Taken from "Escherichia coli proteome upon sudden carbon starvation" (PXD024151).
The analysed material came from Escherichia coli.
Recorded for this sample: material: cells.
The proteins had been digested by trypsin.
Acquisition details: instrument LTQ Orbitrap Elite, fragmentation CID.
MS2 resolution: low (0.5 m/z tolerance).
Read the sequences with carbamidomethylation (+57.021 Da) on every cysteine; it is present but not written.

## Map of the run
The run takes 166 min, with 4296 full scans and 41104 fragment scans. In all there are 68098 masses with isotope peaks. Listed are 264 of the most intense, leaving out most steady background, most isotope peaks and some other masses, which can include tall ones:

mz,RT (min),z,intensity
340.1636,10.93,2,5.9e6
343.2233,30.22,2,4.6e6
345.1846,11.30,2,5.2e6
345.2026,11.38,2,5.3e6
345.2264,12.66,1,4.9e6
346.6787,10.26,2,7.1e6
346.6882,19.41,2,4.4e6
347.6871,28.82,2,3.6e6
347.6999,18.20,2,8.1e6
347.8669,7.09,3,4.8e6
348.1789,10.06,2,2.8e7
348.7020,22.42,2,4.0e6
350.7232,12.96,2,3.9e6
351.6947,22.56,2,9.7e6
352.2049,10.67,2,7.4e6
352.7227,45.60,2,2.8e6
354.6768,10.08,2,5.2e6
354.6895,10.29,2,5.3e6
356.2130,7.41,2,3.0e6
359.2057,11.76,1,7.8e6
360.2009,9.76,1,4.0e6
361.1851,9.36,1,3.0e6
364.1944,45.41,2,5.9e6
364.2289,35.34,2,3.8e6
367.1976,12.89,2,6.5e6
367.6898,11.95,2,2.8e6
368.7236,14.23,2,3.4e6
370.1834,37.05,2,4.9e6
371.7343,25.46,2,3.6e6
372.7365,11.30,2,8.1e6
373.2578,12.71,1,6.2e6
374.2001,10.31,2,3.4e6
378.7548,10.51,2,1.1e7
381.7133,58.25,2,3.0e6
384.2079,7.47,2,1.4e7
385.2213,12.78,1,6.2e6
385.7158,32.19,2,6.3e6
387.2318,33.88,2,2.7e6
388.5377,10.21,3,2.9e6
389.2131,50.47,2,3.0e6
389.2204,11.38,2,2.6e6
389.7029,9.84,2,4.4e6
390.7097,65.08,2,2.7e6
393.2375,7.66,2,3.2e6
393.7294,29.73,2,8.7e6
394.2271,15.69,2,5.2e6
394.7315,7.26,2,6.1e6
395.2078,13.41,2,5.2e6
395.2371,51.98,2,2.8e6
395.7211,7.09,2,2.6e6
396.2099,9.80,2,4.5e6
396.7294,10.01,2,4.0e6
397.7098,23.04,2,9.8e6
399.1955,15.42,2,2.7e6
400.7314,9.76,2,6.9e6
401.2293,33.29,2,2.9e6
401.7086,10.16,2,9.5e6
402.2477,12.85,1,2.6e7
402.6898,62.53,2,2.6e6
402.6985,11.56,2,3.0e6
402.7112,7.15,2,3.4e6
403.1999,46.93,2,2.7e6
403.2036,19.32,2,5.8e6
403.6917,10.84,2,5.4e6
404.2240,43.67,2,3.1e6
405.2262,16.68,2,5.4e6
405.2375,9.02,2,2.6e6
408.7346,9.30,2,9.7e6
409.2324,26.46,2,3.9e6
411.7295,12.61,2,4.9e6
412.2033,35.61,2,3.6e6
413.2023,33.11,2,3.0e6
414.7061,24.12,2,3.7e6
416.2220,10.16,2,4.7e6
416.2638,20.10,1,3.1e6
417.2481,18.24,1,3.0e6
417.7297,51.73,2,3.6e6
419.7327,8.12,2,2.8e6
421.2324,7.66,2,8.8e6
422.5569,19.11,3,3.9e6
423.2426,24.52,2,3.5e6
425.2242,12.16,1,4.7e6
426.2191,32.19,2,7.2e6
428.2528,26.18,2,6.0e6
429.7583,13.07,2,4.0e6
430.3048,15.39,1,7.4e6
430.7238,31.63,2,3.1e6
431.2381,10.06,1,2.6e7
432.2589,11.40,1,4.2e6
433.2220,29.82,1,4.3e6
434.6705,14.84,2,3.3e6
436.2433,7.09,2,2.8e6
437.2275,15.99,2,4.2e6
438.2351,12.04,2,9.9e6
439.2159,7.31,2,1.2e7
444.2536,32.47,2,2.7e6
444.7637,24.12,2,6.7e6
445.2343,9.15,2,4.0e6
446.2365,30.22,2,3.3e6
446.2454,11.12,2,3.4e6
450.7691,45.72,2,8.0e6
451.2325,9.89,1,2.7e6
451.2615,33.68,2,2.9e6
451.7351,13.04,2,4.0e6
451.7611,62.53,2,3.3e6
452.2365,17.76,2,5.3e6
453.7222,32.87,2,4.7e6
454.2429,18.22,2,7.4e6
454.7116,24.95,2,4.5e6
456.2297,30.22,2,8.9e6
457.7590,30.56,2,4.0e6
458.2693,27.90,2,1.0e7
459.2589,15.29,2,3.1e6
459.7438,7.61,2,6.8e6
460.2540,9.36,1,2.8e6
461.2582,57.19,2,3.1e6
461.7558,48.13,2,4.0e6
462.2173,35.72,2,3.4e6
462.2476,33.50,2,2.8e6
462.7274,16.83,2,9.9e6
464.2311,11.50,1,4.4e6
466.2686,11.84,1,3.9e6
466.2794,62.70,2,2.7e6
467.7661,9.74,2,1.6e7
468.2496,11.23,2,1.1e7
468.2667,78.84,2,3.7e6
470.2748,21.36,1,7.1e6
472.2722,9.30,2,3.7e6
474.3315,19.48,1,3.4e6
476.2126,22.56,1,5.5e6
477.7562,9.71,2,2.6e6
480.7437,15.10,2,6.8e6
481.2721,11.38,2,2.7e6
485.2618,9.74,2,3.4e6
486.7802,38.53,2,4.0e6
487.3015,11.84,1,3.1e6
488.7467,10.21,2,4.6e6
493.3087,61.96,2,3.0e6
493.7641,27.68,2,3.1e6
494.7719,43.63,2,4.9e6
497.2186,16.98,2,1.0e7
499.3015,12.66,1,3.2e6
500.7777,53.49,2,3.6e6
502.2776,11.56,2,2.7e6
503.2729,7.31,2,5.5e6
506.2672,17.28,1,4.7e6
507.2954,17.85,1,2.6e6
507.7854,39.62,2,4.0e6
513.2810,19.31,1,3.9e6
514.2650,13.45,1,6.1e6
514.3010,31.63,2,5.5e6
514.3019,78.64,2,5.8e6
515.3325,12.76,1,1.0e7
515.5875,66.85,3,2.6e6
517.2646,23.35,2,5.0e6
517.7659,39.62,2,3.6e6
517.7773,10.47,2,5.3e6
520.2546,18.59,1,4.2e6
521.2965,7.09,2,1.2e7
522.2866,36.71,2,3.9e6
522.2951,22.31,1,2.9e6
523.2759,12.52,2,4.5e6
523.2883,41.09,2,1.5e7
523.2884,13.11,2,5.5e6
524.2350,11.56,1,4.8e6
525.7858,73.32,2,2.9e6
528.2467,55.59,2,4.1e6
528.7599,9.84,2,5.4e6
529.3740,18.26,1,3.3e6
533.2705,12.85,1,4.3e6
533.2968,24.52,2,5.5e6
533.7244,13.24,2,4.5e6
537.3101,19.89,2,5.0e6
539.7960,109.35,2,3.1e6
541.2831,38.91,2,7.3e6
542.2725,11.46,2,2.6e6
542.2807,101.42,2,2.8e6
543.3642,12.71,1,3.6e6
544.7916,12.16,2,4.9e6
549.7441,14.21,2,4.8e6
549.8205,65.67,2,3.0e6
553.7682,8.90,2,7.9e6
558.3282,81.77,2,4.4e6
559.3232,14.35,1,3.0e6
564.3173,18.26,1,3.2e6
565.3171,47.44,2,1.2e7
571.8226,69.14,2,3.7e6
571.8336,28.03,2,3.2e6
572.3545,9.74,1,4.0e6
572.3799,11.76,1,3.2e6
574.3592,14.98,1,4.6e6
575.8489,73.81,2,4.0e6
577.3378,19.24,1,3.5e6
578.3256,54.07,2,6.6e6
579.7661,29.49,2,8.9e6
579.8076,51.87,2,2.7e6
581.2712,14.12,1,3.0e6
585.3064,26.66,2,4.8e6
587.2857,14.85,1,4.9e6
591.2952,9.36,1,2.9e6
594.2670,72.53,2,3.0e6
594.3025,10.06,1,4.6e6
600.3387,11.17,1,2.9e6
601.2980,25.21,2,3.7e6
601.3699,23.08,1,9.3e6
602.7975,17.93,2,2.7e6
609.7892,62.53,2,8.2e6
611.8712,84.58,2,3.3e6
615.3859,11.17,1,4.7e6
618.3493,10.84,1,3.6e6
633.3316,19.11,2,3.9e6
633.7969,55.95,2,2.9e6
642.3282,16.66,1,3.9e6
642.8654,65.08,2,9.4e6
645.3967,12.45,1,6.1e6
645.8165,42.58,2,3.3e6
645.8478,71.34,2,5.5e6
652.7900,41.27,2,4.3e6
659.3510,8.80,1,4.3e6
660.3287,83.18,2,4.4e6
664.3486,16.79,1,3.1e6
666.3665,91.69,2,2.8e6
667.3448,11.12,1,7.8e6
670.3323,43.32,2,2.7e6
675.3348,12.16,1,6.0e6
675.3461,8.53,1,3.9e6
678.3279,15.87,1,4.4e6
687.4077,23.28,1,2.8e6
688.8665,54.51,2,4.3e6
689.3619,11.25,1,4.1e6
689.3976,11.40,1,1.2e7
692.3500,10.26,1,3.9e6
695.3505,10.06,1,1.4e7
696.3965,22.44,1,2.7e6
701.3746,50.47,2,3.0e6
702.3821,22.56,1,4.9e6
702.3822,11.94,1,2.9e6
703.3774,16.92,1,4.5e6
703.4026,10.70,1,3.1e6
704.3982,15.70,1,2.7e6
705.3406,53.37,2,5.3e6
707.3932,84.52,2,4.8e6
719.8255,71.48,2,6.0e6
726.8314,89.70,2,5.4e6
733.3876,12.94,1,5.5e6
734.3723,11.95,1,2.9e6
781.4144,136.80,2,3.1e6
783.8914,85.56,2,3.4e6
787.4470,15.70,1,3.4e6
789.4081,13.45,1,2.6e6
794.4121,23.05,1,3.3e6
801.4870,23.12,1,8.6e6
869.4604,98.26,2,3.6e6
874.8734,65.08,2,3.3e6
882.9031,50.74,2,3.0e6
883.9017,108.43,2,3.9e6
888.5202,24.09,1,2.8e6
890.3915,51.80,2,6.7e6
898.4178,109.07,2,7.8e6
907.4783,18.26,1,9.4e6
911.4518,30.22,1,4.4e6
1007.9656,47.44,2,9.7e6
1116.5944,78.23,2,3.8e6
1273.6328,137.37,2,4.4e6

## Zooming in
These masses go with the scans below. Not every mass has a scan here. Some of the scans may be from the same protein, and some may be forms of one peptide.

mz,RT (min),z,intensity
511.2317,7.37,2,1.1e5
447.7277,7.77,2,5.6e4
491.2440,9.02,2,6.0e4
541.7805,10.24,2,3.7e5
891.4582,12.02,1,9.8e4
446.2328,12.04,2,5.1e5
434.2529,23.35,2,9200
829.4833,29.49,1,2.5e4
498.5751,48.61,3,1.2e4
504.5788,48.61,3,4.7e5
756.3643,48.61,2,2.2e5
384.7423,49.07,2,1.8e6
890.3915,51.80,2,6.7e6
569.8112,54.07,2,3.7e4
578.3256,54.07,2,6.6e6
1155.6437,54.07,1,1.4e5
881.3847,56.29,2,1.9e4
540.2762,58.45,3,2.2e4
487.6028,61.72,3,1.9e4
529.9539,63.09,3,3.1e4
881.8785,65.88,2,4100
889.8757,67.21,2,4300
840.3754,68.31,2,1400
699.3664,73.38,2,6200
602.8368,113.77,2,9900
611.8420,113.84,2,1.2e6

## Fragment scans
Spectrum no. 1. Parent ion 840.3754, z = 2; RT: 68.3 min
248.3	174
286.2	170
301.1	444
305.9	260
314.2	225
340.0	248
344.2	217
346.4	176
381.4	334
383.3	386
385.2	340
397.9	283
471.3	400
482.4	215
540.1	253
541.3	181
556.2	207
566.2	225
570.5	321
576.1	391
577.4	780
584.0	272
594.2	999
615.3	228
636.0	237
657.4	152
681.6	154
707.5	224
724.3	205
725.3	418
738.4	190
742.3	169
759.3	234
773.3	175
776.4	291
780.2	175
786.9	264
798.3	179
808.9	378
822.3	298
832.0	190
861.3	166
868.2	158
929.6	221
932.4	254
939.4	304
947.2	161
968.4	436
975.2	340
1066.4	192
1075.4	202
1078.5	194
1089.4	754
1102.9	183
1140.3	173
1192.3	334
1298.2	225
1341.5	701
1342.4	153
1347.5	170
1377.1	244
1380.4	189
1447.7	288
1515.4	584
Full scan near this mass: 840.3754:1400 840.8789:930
Best candidate: HYDWNGAMQPM[Oxidation]VSK (fairly confident); or HYDWNGAM[Oxidation]QPMVSK (doubtful)
From: Penicillin-binding protein activator LpoB (lpoB, P0AB39)
Fragment assignments for the first candidate: 301.1 -> b2, 577.4 -> y5, 584.0 -> b4-H2O, 773.3 -> b6, 975.2 -> b8, 1075.4 -> a9, 1078.5 -> y10, 1347.5 -> b11

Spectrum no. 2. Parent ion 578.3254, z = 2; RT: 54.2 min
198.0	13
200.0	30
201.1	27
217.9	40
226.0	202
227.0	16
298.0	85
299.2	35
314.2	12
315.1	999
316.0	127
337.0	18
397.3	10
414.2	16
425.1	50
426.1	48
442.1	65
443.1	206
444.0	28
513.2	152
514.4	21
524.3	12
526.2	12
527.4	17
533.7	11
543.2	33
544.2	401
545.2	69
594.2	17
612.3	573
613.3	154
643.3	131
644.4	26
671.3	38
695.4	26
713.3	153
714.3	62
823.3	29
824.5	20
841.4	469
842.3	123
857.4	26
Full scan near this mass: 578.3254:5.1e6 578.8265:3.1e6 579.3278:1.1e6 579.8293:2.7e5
Best candidate: GIKDVVTQPQA (confident)
From: Outer membrane protein A (ompA, P0A911)
Fragment assignments: 200.0 -> y2-H2O, 217.9 -> y2, 298.0 -> y3-NH3, 315.1 -> y3, 425.1 -> y4-H2O, 443.1 -> y4, 444.0 -> y4 isotope, 513.2 -> b5, 526.2 -> y5-H2O, 544.2 -> y5, 545.2 -> y5 isotope, 612.3 -> b6, 613.3 -> b6 isotope, 643.3 -> y6, 644.4 -> y6 isotope, 695.4 -> b7-H2O, 713.3 -> b7, 714.3 -> b7 isotope, 823.3 -> b8-H2O, 841.4 -> b8, 842.3 -> b8 isotope, 857.4 -> y8

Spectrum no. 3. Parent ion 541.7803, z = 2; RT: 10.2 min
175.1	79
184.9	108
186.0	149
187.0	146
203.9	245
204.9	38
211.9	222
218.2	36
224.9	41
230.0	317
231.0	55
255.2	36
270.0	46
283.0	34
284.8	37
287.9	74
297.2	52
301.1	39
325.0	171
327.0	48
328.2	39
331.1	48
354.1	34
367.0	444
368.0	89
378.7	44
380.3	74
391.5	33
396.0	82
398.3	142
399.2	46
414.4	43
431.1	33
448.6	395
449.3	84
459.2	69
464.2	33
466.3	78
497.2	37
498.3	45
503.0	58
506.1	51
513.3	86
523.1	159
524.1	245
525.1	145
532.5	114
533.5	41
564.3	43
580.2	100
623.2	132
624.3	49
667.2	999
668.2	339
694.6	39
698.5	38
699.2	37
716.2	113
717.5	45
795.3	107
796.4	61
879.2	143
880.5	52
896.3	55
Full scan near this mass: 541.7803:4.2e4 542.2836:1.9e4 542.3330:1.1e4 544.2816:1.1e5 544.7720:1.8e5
Best candidate: ADTKSNVYGK (confident)
From: Outer membrane protein A (ompA, P0A911)
Fragment assignments: 186.0 -> y2-H2O, 203.9 -> y2, 270.0 -> b3-H2O, 287.9 -> b3, 325.0 -> y6-H2O++, 367.0 -> y3, 368.0 -> y3 isotope, 398.3 -> y7++, 448.6 -> y8++, 503.0 -> b5, 506.1 -> y9++, 532.5 -> precursor-H2O++, 580.2 -> y5, 667.2 -> y6, 668.2 -> y6 isotope, 716.2 -> b7, 795.3 -> y7, 796.4 -> y7 isotope, 879.2 -> b8, 896.3 -> y8

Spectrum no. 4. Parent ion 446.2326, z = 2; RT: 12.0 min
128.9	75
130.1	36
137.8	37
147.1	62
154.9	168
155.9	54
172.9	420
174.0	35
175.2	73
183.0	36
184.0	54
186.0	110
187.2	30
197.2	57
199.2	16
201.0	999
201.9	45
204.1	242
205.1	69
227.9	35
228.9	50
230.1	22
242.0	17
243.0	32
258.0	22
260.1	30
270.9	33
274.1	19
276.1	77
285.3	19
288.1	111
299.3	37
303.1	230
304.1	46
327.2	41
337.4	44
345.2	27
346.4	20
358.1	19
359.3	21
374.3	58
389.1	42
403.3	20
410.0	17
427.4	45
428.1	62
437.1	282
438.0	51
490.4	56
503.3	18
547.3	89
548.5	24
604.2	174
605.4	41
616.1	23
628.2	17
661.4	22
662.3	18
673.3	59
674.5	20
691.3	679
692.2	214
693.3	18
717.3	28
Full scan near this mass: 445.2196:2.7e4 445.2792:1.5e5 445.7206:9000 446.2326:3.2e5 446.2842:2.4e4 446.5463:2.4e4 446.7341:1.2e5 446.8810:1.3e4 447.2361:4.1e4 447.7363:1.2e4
Best candidate: AESGGTITR (confident)
From: Valine--tRNA ligase (valS, Q8XCB3)
Fragment assignments: 172.9 -> a2, 175.2 -> y1, 183.0 -> b2-H2O, 201.0 -> b2, 260.1 -> a3, 276.1 -> y2, 288.1 -> b3, 303.1 -> y6++, 345.2 -> b4, 389.1 -> y3, 437.1 -> precursor-H2O++, 490.4 -> y4, 547.3 -> y5, 548.5 -> y5 isotope, 604.2 -> y6, 616.1 -> b7, 673.3 -> y7-H2O, 674.5 -> y7-H2O isotope, 691.3 -> y7, 692.2 -> y7 isotope, 717.3 -> b8

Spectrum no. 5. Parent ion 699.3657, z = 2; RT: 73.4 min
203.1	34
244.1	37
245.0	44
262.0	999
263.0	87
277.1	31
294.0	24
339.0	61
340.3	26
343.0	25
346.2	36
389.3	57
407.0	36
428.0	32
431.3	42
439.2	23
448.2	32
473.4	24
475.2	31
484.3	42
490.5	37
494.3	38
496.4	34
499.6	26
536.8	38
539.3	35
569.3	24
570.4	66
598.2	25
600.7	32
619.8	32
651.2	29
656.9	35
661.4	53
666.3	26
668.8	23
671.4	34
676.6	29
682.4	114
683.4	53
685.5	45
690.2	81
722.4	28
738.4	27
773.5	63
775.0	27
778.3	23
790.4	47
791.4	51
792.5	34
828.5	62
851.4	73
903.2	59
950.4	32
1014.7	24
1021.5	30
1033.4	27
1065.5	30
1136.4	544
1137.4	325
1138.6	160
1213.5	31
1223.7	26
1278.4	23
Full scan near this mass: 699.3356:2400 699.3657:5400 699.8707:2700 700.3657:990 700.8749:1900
Best candidate: [Gln->pyro-Glu]-QNLLRENVADSR (confident)
From: UDP-N-acetylglucosamine 2-epimerase (wecB, P27828)
Fragment assignments: 244.1 -> y2-H2O, 245.0 -> y2-NH3, 262.0 -> y2, 339.0 -> b3, 448.2 -> y4, 661.4 -> y6, 690.2 -> precursor-H2O++, 790.4 -> y7, 851.4 -> b7, 950.4 -> b8, 1021.5 -> b9, 1136.4 -> b10, 1137.4 -> b10 isotope, 1223.7 -> b11

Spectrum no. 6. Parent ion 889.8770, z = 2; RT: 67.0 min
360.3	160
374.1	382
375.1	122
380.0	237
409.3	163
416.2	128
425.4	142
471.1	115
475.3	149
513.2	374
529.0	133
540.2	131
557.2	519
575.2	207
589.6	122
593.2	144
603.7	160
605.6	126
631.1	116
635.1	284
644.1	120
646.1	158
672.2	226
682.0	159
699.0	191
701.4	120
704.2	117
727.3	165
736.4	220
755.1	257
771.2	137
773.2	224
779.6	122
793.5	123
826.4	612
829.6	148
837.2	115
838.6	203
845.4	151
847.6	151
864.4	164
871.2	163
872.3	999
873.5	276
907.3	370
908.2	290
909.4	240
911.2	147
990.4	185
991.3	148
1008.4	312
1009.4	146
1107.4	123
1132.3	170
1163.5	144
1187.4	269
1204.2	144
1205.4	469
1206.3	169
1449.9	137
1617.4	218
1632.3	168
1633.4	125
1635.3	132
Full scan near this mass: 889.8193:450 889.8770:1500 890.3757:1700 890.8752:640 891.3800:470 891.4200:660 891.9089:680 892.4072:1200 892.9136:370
Best candidate: GM[Oxidation]GESN[Ammonia-loss]PVTGNTCDNVK (leaning)
From: Outer membrane protein A (ompA, P0A911), if the peptide is right
Fragment assignments: 360.3 -> y3, 475.3 -> y4, 557.2 -> b6-H2O, 575.2 -> b6, 672.2 -> b7, 736.4 -> y6, 771.2 -> b8, 872.3 -> b9, 873.5 -> b9 isotope, 907.3 -> y8, 1008.4 -> y9, 1009.4 -> y9 isotope, 1107.4 -> y10

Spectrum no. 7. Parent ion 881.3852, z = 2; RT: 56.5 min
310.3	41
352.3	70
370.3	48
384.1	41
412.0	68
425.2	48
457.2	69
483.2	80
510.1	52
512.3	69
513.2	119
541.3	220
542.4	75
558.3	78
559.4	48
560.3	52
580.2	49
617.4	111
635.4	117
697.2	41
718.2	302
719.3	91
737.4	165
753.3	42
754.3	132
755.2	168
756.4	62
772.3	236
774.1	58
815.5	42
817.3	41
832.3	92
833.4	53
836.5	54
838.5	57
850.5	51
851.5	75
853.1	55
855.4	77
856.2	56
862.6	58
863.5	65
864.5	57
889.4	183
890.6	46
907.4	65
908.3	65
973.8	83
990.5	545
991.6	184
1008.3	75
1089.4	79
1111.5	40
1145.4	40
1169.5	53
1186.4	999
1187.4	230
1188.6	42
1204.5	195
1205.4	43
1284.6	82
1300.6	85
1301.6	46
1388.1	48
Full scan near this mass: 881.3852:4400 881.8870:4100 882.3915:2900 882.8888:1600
Best candidate: no peptide assigned

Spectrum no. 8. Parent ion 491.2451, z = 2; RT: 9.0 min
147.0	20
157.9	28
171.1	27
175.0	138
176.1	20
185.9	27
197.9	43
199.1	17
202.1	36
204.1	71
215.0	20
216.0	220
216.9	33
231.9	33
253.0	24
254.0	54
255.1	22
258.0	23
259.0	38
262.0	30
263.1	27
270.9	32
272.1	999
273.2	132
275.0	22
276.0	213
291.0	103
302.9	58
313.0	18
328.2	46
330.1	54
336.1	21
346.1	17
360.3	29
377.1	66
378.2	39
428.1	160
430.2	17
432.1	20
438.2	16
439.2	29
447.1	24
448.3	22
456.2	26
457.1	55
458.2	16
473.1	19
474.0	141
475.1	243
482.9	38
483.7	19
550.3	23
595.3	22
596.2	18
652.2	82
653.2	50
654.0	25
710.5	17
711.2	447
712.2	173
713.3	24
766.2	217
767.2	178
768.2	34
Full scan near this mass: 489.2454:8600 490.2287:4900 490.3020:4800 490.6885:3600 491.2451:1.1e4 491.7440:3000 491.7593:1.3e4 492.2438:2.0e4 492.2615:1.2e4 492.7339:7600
Best candidate: SKNGYEGAR (confident)
From: NADH-quinone oxidoreductase subunit F (nuoF, P31979)
Fragment assignments: 157.9 -> y1-NH3, 175.0 -> y1, 197.9 -> b2-H2O, 216.0 -> b2, 313.0 -> b3-NH3, 330.1 -> b3, 432.1 -> y4, 652.2 -> y6, 766.2 -> y7

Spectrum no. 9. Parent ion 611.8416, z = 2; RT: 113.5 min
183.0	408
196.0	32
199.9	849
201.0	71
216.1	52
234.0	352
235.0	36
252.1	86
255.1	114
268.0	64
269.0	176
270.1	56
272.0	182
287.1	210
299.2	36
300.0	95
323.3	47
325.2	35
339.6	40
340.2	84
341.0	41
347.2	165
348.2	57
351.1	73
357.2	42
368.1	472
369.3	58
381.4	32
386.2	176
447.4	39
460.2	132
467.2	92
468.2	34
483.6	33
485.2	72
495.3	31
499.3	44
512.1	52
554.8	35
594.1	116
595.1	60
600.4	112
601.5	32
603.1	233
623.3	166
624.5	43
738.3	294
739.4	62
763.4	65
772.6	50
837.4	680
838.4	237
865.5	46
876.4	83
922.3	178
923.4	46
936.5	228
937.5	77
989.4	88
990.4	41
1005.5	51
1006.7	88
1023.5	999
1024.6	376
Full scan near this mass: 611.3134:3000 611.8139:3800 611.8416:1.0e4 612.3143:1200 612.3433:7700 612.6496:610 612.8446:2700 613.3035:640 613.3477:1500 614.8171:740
Best candidate: AQSVVDYLISK (confident)
From: Outer membrane protein A (ompA, P0A911)
Fragment assignments: 183.0 -> b2-NH3, 199.9 -> b2, 216.1 -> y2-H2O, 234.0 -> y2, 269.0 -> b3-H2O, 287.1 -> b3, 347.2 -> y3, 368.1 -> b4-H2O, 369.3 -> b4-H2O isotope, 386.2 -> b4, 460.2 -> y4, 467.2 -> b5-H2O, 485.2 -> b5, 603.1 -> precursor-H2O++, 623.3 -> y5, 624.5 -> y5 isotope, 738.3 -> y6, 739.4 -> y6 isotope, 763.4 -> b7, 837.4 -> y7, 838.4 -> y7 isotope, 876.4 -> b8, 936.5 -> y8, 937.5 -> y8 isotope, 989.4 -> b9, 990.4 -> b9 isotope, 1005.5 -> y9-H2O, 1023.5 -> y9, 1024.6 -> y9 isotope

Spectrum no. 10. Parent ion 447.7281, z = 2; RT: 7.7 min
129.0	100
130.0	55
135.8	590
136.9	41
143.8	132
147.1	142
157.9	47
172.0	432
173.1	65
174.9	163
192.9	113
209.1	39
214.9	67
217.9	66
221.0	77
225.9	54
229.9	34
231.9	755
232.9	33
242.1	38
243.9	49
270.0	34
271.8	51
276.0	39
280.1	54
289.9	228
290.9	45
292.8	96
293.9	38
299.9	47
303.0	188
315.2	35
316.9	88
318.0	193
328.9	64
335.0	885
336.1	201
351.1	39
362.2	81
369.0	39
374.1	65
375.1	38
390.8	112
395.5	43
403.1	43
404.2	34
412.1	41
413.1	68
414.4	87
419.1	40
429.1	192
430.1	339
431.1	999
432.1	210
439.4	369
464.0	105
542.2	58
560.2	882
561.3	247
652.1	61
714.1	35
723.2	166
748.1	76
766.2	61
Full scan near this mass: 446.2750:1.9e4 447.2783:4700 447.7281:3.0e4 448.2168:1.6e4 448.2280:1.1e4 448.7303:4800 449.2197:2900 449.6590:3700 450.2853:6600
Best candidate: NGYEGARK (confident)
From: NADH-quinone oxidoreductase subunit F (nuoF, P31979)
Fragment assignments: 129.0 -> y1-H2O, 135.8 -> immonium Y, 143.8 -> a2, 147.1 -> y1, 172.0 -> b2, 303.0 -> y2, 316.9 -> b3-H2O, 318.0 -> b3-NH3, 335.0 -> b3, 362.2 -> y6++, 374.1 -> y3, 390.8 -> y7++, 413.1 -> y4-H2O, 431.1 -> y4, 432.1 -> y4 isotope, 439.4 -> precursor-NH3++, 464.0 -> b4, 542.2 -> y5-H2O, 560.2 -> y5, 561.3 -> y5 isotope, 723.2 -> y6, 748.1 -> b7

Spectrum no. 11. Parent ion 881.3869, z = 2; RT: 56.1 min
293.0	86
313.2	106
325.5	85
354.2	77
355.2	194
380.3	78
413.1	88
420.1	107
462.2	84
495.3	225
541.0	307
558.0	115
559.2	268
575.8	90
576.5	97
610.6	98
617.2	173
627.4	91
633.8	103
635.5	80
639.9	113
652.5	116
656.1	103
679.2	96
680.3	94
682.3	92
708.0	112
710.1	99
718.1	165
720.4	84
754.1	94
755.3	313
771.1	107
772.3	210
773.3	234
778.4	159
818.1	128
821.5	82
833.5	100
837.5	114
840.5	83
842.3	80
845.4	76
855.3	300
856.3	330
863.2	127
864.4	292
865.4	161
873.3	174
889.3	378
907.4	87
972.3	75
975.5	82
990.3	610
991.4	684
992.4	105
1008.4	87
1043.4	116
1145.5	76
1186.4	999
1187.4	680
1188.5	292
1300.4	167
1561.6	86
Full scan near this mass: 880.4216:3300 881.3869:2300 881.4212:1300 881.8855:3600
Best candidate: GMGESNPVTGNTCD[Dehydrated]NVK (doubtful)
From: Outer membrane protein A (ompA, P0A911), if the peptide is right
Fragment assignments: 559.2 -> b6-NH3, 617.2 -> y5, 656.1 -> b7-NH3, 718.1 -> y6, 754.1 -> b8-H2O, 772.3 -> b8, 845.4 -> a9, 855.3 -> b9-H2O, 856.3 -> b9-NH3, 873.3 -> b9, 889.3 -> y8, 972.3 -> y9-H2O, 990.3 -> y9, 1145.5 -> b12, 1186.4 -> y11, 1187.4 -> y11 isotope, 1300.4 -> y12

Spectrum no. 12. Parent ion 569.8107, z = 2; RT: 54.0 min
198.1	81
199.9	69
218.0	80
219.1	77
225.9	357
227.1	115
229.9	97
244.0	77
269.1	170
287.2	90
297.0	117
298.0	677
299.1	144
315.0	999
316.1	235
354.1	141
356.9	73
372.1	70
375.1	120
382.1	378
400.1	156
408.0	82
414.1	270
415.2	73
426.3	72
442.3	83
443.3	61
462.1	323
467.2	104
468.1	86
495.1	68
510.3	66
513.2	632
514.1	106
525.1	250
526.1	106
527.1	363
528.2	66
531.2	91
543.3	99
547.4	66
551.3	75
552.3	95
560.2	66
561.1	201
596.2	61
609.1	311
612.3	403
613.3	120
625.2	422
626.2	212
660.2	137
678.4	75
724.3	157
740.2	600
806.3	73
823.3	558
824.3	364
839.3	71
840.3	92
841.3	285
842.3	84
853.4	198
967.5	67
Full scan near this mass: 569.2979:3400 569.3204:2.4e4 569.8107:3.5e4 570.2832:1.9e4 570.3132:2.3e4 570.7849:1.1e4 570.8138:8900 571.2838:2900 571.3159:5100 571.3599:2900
Against scan 2, this peptide measures about 17.03 Da lighter. Recurring here: scan 2's b5, b6, y2 and y3. Moved by the same mass: that scan's y4 to 426.3, y5 to 527.1, y6 to 626.2, y8 to 840.3.
Best candidate: GIKDVVTQ[Ammonia-loss]PQA (leaning)
From: Outer membrane protein A (ompA, P0A911), if the peptide is right
Fragment assignments: 199.9 -> y2-H2O, 218.0 -> y2, 297.0 -> y3-H2O, 299.1 -> b3, 315.0 -> y3, 408.0 -> y4-H2O, 414.1 -> b4, 415.2 -> b4 isotope, 426.3 -> y4, 495.1 -> b5-H2O, 513.2 -> b5, 514.1 -> b5 isotope, 527.1 -> y5, 528.2 -> y5 isotope, 612.3 -> b6, 613.3 -> b6 isotope, 626.2 -> y6, 806.3 -> b8-H2O, 840.3 -> y8

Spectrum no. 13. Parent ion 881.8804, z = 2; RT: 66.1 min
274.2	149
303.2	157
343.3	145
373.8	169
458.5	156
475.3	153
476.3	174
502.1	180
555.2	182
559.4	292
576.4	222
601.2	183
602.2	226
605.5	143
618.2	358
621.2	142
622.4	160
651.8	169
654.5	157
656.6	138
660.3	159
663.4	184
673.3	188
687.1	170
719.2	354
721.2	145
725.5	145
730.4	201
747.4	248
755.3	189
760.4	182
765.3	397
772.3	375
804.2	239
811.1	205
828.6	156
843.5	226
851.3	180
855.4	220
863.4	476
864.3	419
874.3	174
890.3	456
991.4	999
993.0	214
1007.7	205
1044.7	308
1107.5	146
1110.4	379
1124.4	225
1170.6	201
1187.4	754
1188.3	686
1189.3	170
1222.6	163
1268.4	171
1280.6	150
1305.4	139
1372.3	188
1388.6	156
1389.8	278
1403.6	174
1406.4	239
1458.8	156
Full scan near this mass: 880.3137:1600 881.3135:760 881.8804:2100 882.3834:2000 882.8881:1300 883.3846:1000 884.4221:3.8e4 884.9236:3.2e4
Best candidate: GMGESNPVTGNTCDN[Ammonia-loss]VK (leaning)
From: Outer membrane protein A (ompA, P0A911), if the peptide is right
Fragment assignments: 343.3 -> y3, 458.5 -> y4, 576.4 -> b6, 601.2 -> y5-NH3, 618.2 -> y5, 673.3 -> b7, 719.2 -> y6, 755.3 -> b8-NH3, 772.3 -> b8, 855.4 -> b9-H2O, 890.3 -> y8, 991.4 -> y9, 1044.7 -> b11, 1170.6 -> y11-NH3, 1187.4 -> y11, 1188.3 -> y11 isotope, 1305.4 -> b13, 1388.6 -> y13, 1403.6 -> b14-NH3

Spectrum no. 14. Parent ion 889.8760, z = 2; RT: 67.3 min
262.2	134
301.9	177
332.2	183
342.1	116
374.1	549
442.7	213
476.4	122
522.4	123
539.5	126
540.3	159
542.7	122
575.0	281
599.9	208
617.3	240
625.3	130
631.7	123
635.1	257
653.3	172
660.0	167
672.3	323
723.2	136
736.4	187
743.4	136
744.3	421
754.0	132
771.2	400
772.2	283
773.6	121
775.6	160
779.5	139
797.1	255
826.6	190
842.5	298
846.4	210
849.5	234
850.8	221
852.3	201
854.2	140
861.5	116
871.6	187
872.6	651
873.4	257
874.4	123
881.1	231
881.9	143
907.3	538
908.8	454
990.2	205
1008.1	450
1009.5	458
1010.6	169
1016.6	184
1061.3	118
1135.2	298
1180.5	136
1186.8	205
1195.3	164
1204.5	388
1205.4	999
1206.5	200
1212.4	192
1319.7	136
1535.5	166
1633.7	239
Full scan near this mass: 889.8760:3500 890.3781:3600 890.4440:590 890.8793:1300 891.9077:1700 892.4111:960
Best candidate: unknown

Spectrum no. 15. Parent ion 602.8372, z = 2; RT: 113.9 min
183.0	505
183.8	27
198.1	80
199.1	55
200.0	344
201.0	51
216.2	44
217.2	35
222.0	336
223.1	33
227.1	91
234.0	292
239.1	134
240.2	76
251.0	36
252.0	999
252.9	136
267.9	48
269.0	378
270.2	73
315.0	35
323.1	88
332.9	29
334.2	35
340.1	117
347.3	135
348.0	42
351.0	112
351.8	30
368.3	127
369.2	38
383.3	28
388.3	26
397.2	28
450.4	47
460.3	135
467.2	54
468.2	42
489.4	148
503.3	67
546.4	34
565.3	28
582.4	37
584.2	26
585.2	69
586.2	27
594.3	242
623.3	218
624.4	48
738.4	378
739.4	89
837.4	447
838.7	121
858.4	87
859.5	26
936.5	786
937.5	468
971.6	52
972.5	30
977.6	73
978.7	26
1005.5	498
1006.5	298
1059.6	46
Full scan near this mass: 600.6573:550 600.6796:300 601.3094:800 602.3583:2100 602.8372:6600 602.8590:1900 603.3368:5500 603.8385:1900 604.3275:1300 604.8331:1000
Relative to scan 9, this peptide measures about 18.01 Da lighter. Recurring here: that scan's b2, y2, y3, y4, y5, y6, y7 and y8. Moved by the same mass: that scan's b3 to 269.0, b4 to 368.3, b5 to 467.2, b8 to 858.4, b9 to 971.6.
Best candidate: AQS[Dehydrated]VVDYLISK (fairly confident)
From: Outer membrane protein A (ompA, P0A911)
Fragment assignments: 183.0 -> b2-NH3, 200.0 -> b2, 216.2 -> y2-H2O, 234.0 -> y2, 251.0 -> b3-H2O, 252.0 -> b3-NH3, 269.0 -> b3, 347.3 -> y3, 351.0 -> b4-NH3, 368.3 -> b4, 369.2 -> b4 isotope, 460.3 -> y4, 467.2 -> b5, 503.3 -> y9++, 565.3 -> b6-NH3, 623.3 -> y5, 624.4 -> y5 isotope, 738.4 -> y6, 739.4 -> y6 isotope, 837.4 -> y7, 858.4 -> b8, 859.5 -> b8 isotope, 936.5 -> y8, 937.5 -> y8 isotope, 971.6 -> b9, 972.5 -> b9 isotope, 1005.5 -> y9, 1006.5 -> y9 isotope

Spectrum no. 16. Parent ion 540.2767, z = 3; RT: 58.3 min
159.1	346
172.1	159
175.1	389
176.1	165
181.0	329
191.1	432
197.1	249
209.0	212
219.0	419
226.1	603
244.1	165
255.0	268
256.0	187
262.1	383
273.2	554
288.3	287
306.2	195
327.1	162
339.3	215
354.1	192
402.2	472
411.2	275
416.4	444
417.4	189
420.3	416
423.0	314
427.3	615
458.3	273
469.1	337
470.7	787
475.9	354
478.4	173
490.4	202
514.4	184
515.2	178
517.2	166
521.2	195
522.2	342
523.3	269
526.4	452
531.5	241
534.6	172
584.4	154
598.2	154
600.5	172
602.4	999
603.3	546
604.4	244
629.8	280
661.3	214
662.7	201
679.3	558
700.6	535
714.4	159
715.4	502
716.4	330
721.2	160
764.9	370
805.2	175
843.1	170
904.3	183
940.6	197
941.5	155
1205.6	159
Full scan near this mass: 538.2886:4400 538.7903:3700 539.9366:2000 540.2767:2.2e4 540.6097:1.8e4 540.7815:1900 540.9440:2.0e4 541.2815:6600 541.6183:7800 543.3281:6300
Best candidate: TGNM[Oxidation]MQPQLADKIR (fairly confident)
From: Valine--tRNA ligase (valS, Q8XCB3)
Fragment assignments: 159.1 -> b2, 175.1 -> y1, 255.0 -> b3-H2O, 273.2 -> b3, 288.3 -> y2, 416.4 -> y3, 420.3 -> b4, 470.7 -> y8++, 514.4 -> y4-NH3, 584.4 -> y5-H2O, 600.5 -> y10++, 602.4 -> y5, 661.3 -> b6-H2O, 679.3 -> b6, 715.4 -> y6, 904.3 -> b8, 940.6 -> y8

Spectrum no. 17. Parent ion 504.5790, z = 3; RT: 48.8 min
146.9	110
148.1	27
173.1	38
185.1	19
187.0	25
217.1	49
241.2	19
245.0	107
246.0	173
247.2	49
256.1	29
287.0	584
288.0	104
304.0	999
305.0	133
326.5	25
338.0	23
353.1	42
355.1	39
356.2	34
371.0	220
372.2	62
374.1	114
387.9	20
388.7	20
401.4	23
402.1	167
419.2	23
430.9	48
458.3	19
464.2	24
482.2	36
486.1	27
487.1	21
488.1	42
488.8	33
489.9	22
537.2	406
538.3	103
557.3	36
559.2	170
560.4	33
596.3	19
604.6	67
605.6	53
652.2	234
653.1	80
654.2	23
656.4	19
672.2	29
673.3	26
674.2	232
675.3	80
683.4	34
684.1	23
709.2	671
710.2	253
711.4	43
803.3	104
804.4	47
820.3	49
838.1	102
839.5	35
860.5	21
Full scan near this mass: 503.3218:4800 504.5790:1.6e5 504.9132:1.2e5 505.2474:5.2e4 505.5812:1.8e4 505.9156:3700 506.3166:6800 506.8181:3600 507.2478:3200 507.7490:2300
Best candidate: FRPGTDEGDYQVK (confident)
From: Translation initiation factor IF-3 (infC, P0A709)
Fragment assignments: 146.9 -> y1, 246.0 -> y2, 287.0 -> b2-NH3, 304.0 -> b2, 355.1 -> y6++, 374.1 -> y3, 402.1 -> b7++, 488.1 -> b9++, 537.2 -> y4, 538.3 -> y4 isotope, 559.2 -> b5, 560.4 -> b5 isotope, 652.2 -> y5, 653.1 -> y5 isotope, 674.2 -> b6, 675.3 -> b6 isotope, 709.2 -> y6, 710.2 -> y6 isotope, 803.3 -> b7, 804.4 -> b7 isotope, 838.1 -> y7

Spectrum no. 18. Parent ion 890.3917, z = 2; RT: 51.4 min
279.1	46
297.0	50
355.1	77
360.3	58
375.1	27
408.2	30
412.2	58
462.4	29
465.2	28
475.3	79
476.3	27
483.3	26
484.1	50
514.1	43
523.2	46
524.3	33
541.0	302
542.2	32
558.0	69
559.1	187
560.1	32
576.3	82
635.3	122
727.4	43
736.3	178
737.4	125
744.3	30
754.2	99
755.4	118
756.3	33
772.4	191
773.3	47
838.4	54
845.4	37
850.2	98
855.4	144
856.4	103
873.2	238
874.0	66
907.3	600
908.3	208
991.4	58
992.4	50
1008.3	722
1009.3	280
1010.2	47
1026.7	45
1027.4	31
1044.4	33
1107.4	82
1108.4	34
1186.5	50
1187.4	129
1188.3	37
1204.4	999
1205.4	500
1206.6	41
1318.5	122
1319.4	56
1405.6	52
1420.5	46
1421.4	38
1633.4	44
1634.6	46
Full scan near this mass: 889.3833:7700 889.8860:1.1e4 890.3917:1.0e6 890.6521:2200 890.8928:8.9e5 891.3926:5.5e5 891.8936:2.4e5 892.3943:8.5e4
Best candidate: GMGESNPVTGNTCDNVK (confident)
From: Outer membrane protein A (ompA, P0A911)
Fragment assignments: 360.3 -> y3, 375.1 -> b4, 475.3 -> y4, 476.3 -> y4 isotope, 558.0 -> b6-H2O, 559.1 -> b6-NH3, 560.1 -> b6-NH3 isotope, 576.3 -> b6, 635.3 -> y5, 736.3 -> y6, 744.3 -> a8, 754.2 -> b8-H2O, 755.4 -> b8-NH3, 756.3 -> b8-NH3 isotope, 772.4 -> b8, 773.3 -> b8 isotope, 845.4 -> a9, 850.2 -> y7, 855.4 -> b9-H2O, 873.2 -> b9, 874.0 -> b9 isotope, 907.3 -> y8, 908.3 -> y8 isotope, 991.4 -> y9-NH3, 1008.3 -> y9, 1009.3 -> y9 isotope, 1027.4 -> b11-NH3, 1044.4 -> b11, 1107.4 -> y10, 1108.4 -> y10 isotope, 1186.5 -> y11-H2O, 1187.4 -> y11-NH3, 1188.3 -> y11-NH3 isotope, 1204.4 -> y11, 1205.4 -> y11 isotope, 1318.5 -> y12, 1319.4 -> y12 isotope, 1405.6 -> y13, 1420.5 -> b14, 1421.4 -> b14 isotope

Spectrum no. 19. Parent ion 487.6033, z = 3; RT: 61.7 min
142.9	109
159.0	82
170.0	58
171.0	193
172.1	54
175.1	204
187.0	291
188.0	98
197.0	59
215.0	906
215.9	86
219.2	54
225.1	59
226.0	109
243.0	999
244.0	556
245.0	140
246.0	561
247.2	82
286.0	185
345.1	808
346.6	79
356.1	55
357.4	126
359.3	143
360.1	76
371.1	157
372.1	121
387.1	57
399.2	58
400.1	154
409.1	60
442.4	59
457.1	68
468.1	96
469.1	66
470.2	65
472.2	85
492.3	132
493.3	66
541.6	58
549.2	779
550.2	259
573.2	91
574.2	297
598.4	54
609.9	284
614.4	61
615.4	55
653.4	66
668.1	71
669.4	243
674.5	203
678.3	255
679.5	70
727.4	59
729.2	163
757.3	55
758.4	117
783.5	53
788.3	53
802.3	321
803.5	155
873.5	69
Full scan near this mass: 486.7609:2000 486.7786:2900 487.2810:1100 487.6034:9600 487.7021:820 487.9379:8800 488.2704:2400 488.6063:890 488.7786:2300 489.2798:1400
Best candidate: IENKLANEGFVAR (confident)
From: Valine--tRNA ligase (valS, Q8XCB3)
Fragment assignments: 175.1 -> y1, 215.0 -> a2, 225.1 -> b2-H2O, 243.0 -> b2, 246.0 -> y2, 345.1 -> y3, 492.3 -> y4, 549.2 -> y5, 550.2 -> y5 isotope, 598.4 -> b5, 609.9 -> y11++, 669.4 -> b6, 674.5 -> y12++, 678.3 -> y6, 679.5 -> y6 isotope, 783.5 -> b7

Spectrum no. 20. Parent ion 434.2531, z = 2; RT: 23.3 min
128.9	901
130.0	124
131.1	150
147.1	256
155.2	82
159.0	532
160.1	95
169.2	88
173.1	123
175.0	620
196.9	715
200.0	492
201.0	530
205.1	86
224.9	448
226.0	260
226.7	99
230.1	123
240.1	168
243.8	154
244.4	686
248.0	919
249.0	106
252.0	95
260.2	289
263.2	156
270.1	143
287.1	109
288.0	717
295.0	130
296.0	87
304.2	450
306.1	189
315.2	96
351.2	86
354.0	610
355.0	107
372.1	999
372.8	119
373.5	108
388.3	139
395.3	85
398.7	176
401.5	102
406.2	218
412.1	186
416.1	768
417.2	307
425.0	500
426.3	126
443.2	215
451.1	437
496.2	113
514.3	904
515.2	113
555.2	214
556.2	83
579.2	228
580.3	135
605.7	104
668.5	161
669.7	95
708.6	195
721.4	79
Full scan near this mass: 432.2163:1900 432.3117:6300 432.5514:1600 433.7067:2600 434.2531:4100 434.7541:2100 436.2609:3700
Best candidate: [Gln->pyro-Glu]-QIEAAKPK (confident)
From: Prophage integrase IntS (intS, P37326)
Fragment assignments: 128.9 -> y1-H2O, 147.1 -> y1, 196.9 -> a2, 224.9 -> b2, 354.0 -> b3, 355.0 -> b3 isotope, 372.1 -> y3, 443.2 -> y4, 496.2 -> b5, 514.3 -> y5, 515.2 -> y5 isotope, 721.4 -> b7

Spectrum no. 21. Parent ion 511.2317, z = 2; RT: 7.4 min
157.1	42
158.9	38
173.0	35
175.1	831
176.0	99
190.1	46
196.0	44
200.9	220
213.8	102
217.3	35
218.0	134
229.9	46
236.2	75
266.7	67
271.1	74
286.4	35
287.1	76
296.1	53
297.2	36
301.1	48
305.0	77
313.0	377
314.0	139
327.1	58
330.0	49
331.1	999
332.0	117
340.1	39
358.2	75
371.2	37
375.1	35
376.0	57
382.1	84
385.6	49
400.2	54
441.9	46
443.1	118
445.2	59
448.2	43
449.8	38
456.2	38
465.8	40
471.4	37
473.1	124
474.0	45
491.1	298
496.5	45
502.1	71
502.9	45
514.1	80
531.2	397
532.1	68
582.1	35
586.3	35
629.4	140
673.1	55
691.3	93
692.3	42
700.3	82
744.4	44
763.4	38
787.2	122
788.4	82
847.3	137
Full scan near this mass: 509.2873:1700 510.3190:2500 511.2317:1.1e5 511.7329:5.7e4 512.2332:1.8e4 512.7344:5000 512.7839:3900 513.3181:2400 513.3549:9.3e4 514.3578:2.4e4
Best candidate: GCSADAERR (confident)
From: Valine--tRNA ligase (valS, Q8XCB3)
Fragment assignments: 157.1 -> y1-H2O, 175.1 -> y1, 190.1 -> a2, 218.0 -> b2, 287.1 -> b3-H2O, 305.0 -> b3, 331.1 -> y2, 358.2 -> b4-H2O, 443.1 -> y3-NH3, 473.1 -> b5-H2O, 474.0 -> b5-H2O isotope, 491.1 -> b5, 531.2 -> y4, 532.1 -> y4 isotope, 673.1 -> b7-H2O, 691.3 -> b7, 692.3 -> b7 isotope, 700.3 -> y6-NH3, 847.3 -> b8

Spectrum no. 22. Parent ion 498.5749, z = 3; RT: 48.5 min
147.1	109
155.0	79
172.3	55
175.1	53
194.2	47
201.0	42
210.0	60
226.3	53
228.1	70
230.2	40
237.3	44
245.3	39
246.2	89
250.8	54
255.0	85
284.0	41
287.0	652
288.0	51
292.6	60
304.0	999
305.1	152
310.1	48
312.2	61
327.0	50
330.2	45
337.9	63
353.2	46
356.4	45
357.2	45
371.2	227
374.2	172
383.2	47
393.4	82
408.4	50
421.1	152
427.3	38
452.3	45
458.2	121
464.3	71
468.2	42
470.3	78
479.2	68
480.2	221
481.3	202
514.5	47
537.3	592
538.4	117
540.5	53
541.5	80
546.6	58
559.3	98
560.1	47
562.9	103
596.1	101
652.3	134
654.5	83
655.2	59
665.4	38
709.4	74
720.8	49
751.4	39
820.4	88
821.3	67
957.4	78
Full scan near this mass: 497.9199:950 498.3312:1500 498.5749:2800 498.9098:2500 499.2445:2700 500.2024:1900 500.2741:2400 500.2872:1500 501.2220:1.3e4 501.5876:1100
Best candidate: FRPGTD[Dehydrated]EGDYQVK (tentative); or FRPGTDE[Dehydrated]GDYQVK (doubtful)
From: Translation initiation factor IF-3 (infC, P0A709)
Fragment assignments for the first candidate: 147.1 -> y1, 228.1 -> y2-H2O, 246.2 -> y2, 287.0 -> b2-NH3, 304.0 -> b2, 357.2 -> y3-NH3, 374.2 -> y3, 383.2 -> b3-H2O, 393.4 -> b7++, 458.2 -> b4, 468.2 -> y8++, 479.2 -> b9++, 537.3 -> y4, 538.4 -> y4 isotope, 559.3 -> b5, 560.1 -> b5 isotope, 596.1 -> y11++, 652.3 -> y5, 709.4 -> y6, 957.4 -> b9

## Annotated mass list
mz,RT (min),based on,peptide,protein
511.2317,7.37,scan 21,GCSADAERR,valS
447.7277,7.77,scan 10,NGYEGARK,nuoF
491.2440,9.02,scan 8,SKNGYEGAR,nuoF
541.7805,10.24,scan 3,ADTKSNVYGK,ompA
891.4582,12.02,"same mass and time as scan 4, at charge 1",AESGGTITR,valS
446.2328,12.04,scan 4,AESGGTITR,valS
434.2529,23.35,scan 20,[Gln->pyro-Glu]-QIEAAKPK,intS
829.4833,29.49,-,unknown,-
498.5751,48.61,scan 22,FRPGTD[Dehydrated]EGDYQVK (site uncertain),infC
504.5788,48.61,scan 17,FRPGTDEGDYQVK,infC
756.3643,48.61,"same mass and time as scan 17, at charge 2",FRPGTDEGDYQVK,infC
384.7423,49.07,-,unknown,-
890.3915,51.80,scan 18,GMGESNPVTGNTCDNVK,ompA
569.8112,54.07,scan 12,GIKDVVTQ[Ammonia-loss]PQA (uncertain),"ompA, if the peptide is right"
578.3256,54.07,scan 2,GIKDVVTQPQA,ompA
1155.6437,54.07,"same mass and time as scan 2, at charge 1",GIKDVVTQPQA,ompA
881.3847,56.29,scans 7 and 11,GMGESNPVTGNTCD[Dehydrated]NVK (only a guess),"ompA, if the peptide is right"
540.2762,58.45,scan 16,TGNM[Oxidation]MQPQLADKIR,valS
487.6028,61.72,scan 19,IENKLANEGFVAR,valS
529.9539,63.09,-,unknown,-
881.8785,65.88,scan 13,GMGESNPVTGNTCDN[Ammonia-loss]VK (uncertain),"ompA, if the peptide is right"
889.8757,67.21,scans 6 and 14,GM[Oxidation]GESN[Ammonia-loss]PVTGNTCDNVK (uncertain),"ompA, if the peptide is right"
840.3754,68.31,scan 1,HYDWNGAMQPM[Oxidation]VSK (site uncertain),lpoB
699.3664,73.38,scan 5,[Gln->pyro-Glu]-QNLLRENVADSR,wecB
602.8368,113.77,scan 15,AQS[Dehydrated]VVDYLISK,ompA
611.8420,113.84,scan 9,AQSVVDYLISK,ompA

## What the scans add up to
- Scans 2, 3, 9, 15 and 18: 4 peptides of Outer membrane protein A (ompA, P0A911). These scans cover residues 125-134, 278-288, 299-315 and 336-346 of its 346 residues. Scans 6, 11, 12 and 13 may belong here too.
- Scans 4, 16, 19 and 21: 4 peptides of Valine--tRNA ligase (valS, Q8XCB3). These scans cover residues 119-127, 582-595, 828-836 and 906-918 of its 951 residues.
- Scans 8 and 10: 2 peptides of NADH-quinone oxidoreductase subunit F (nuoF, P31979). These scans cover residues 31-40 of its 445 residues.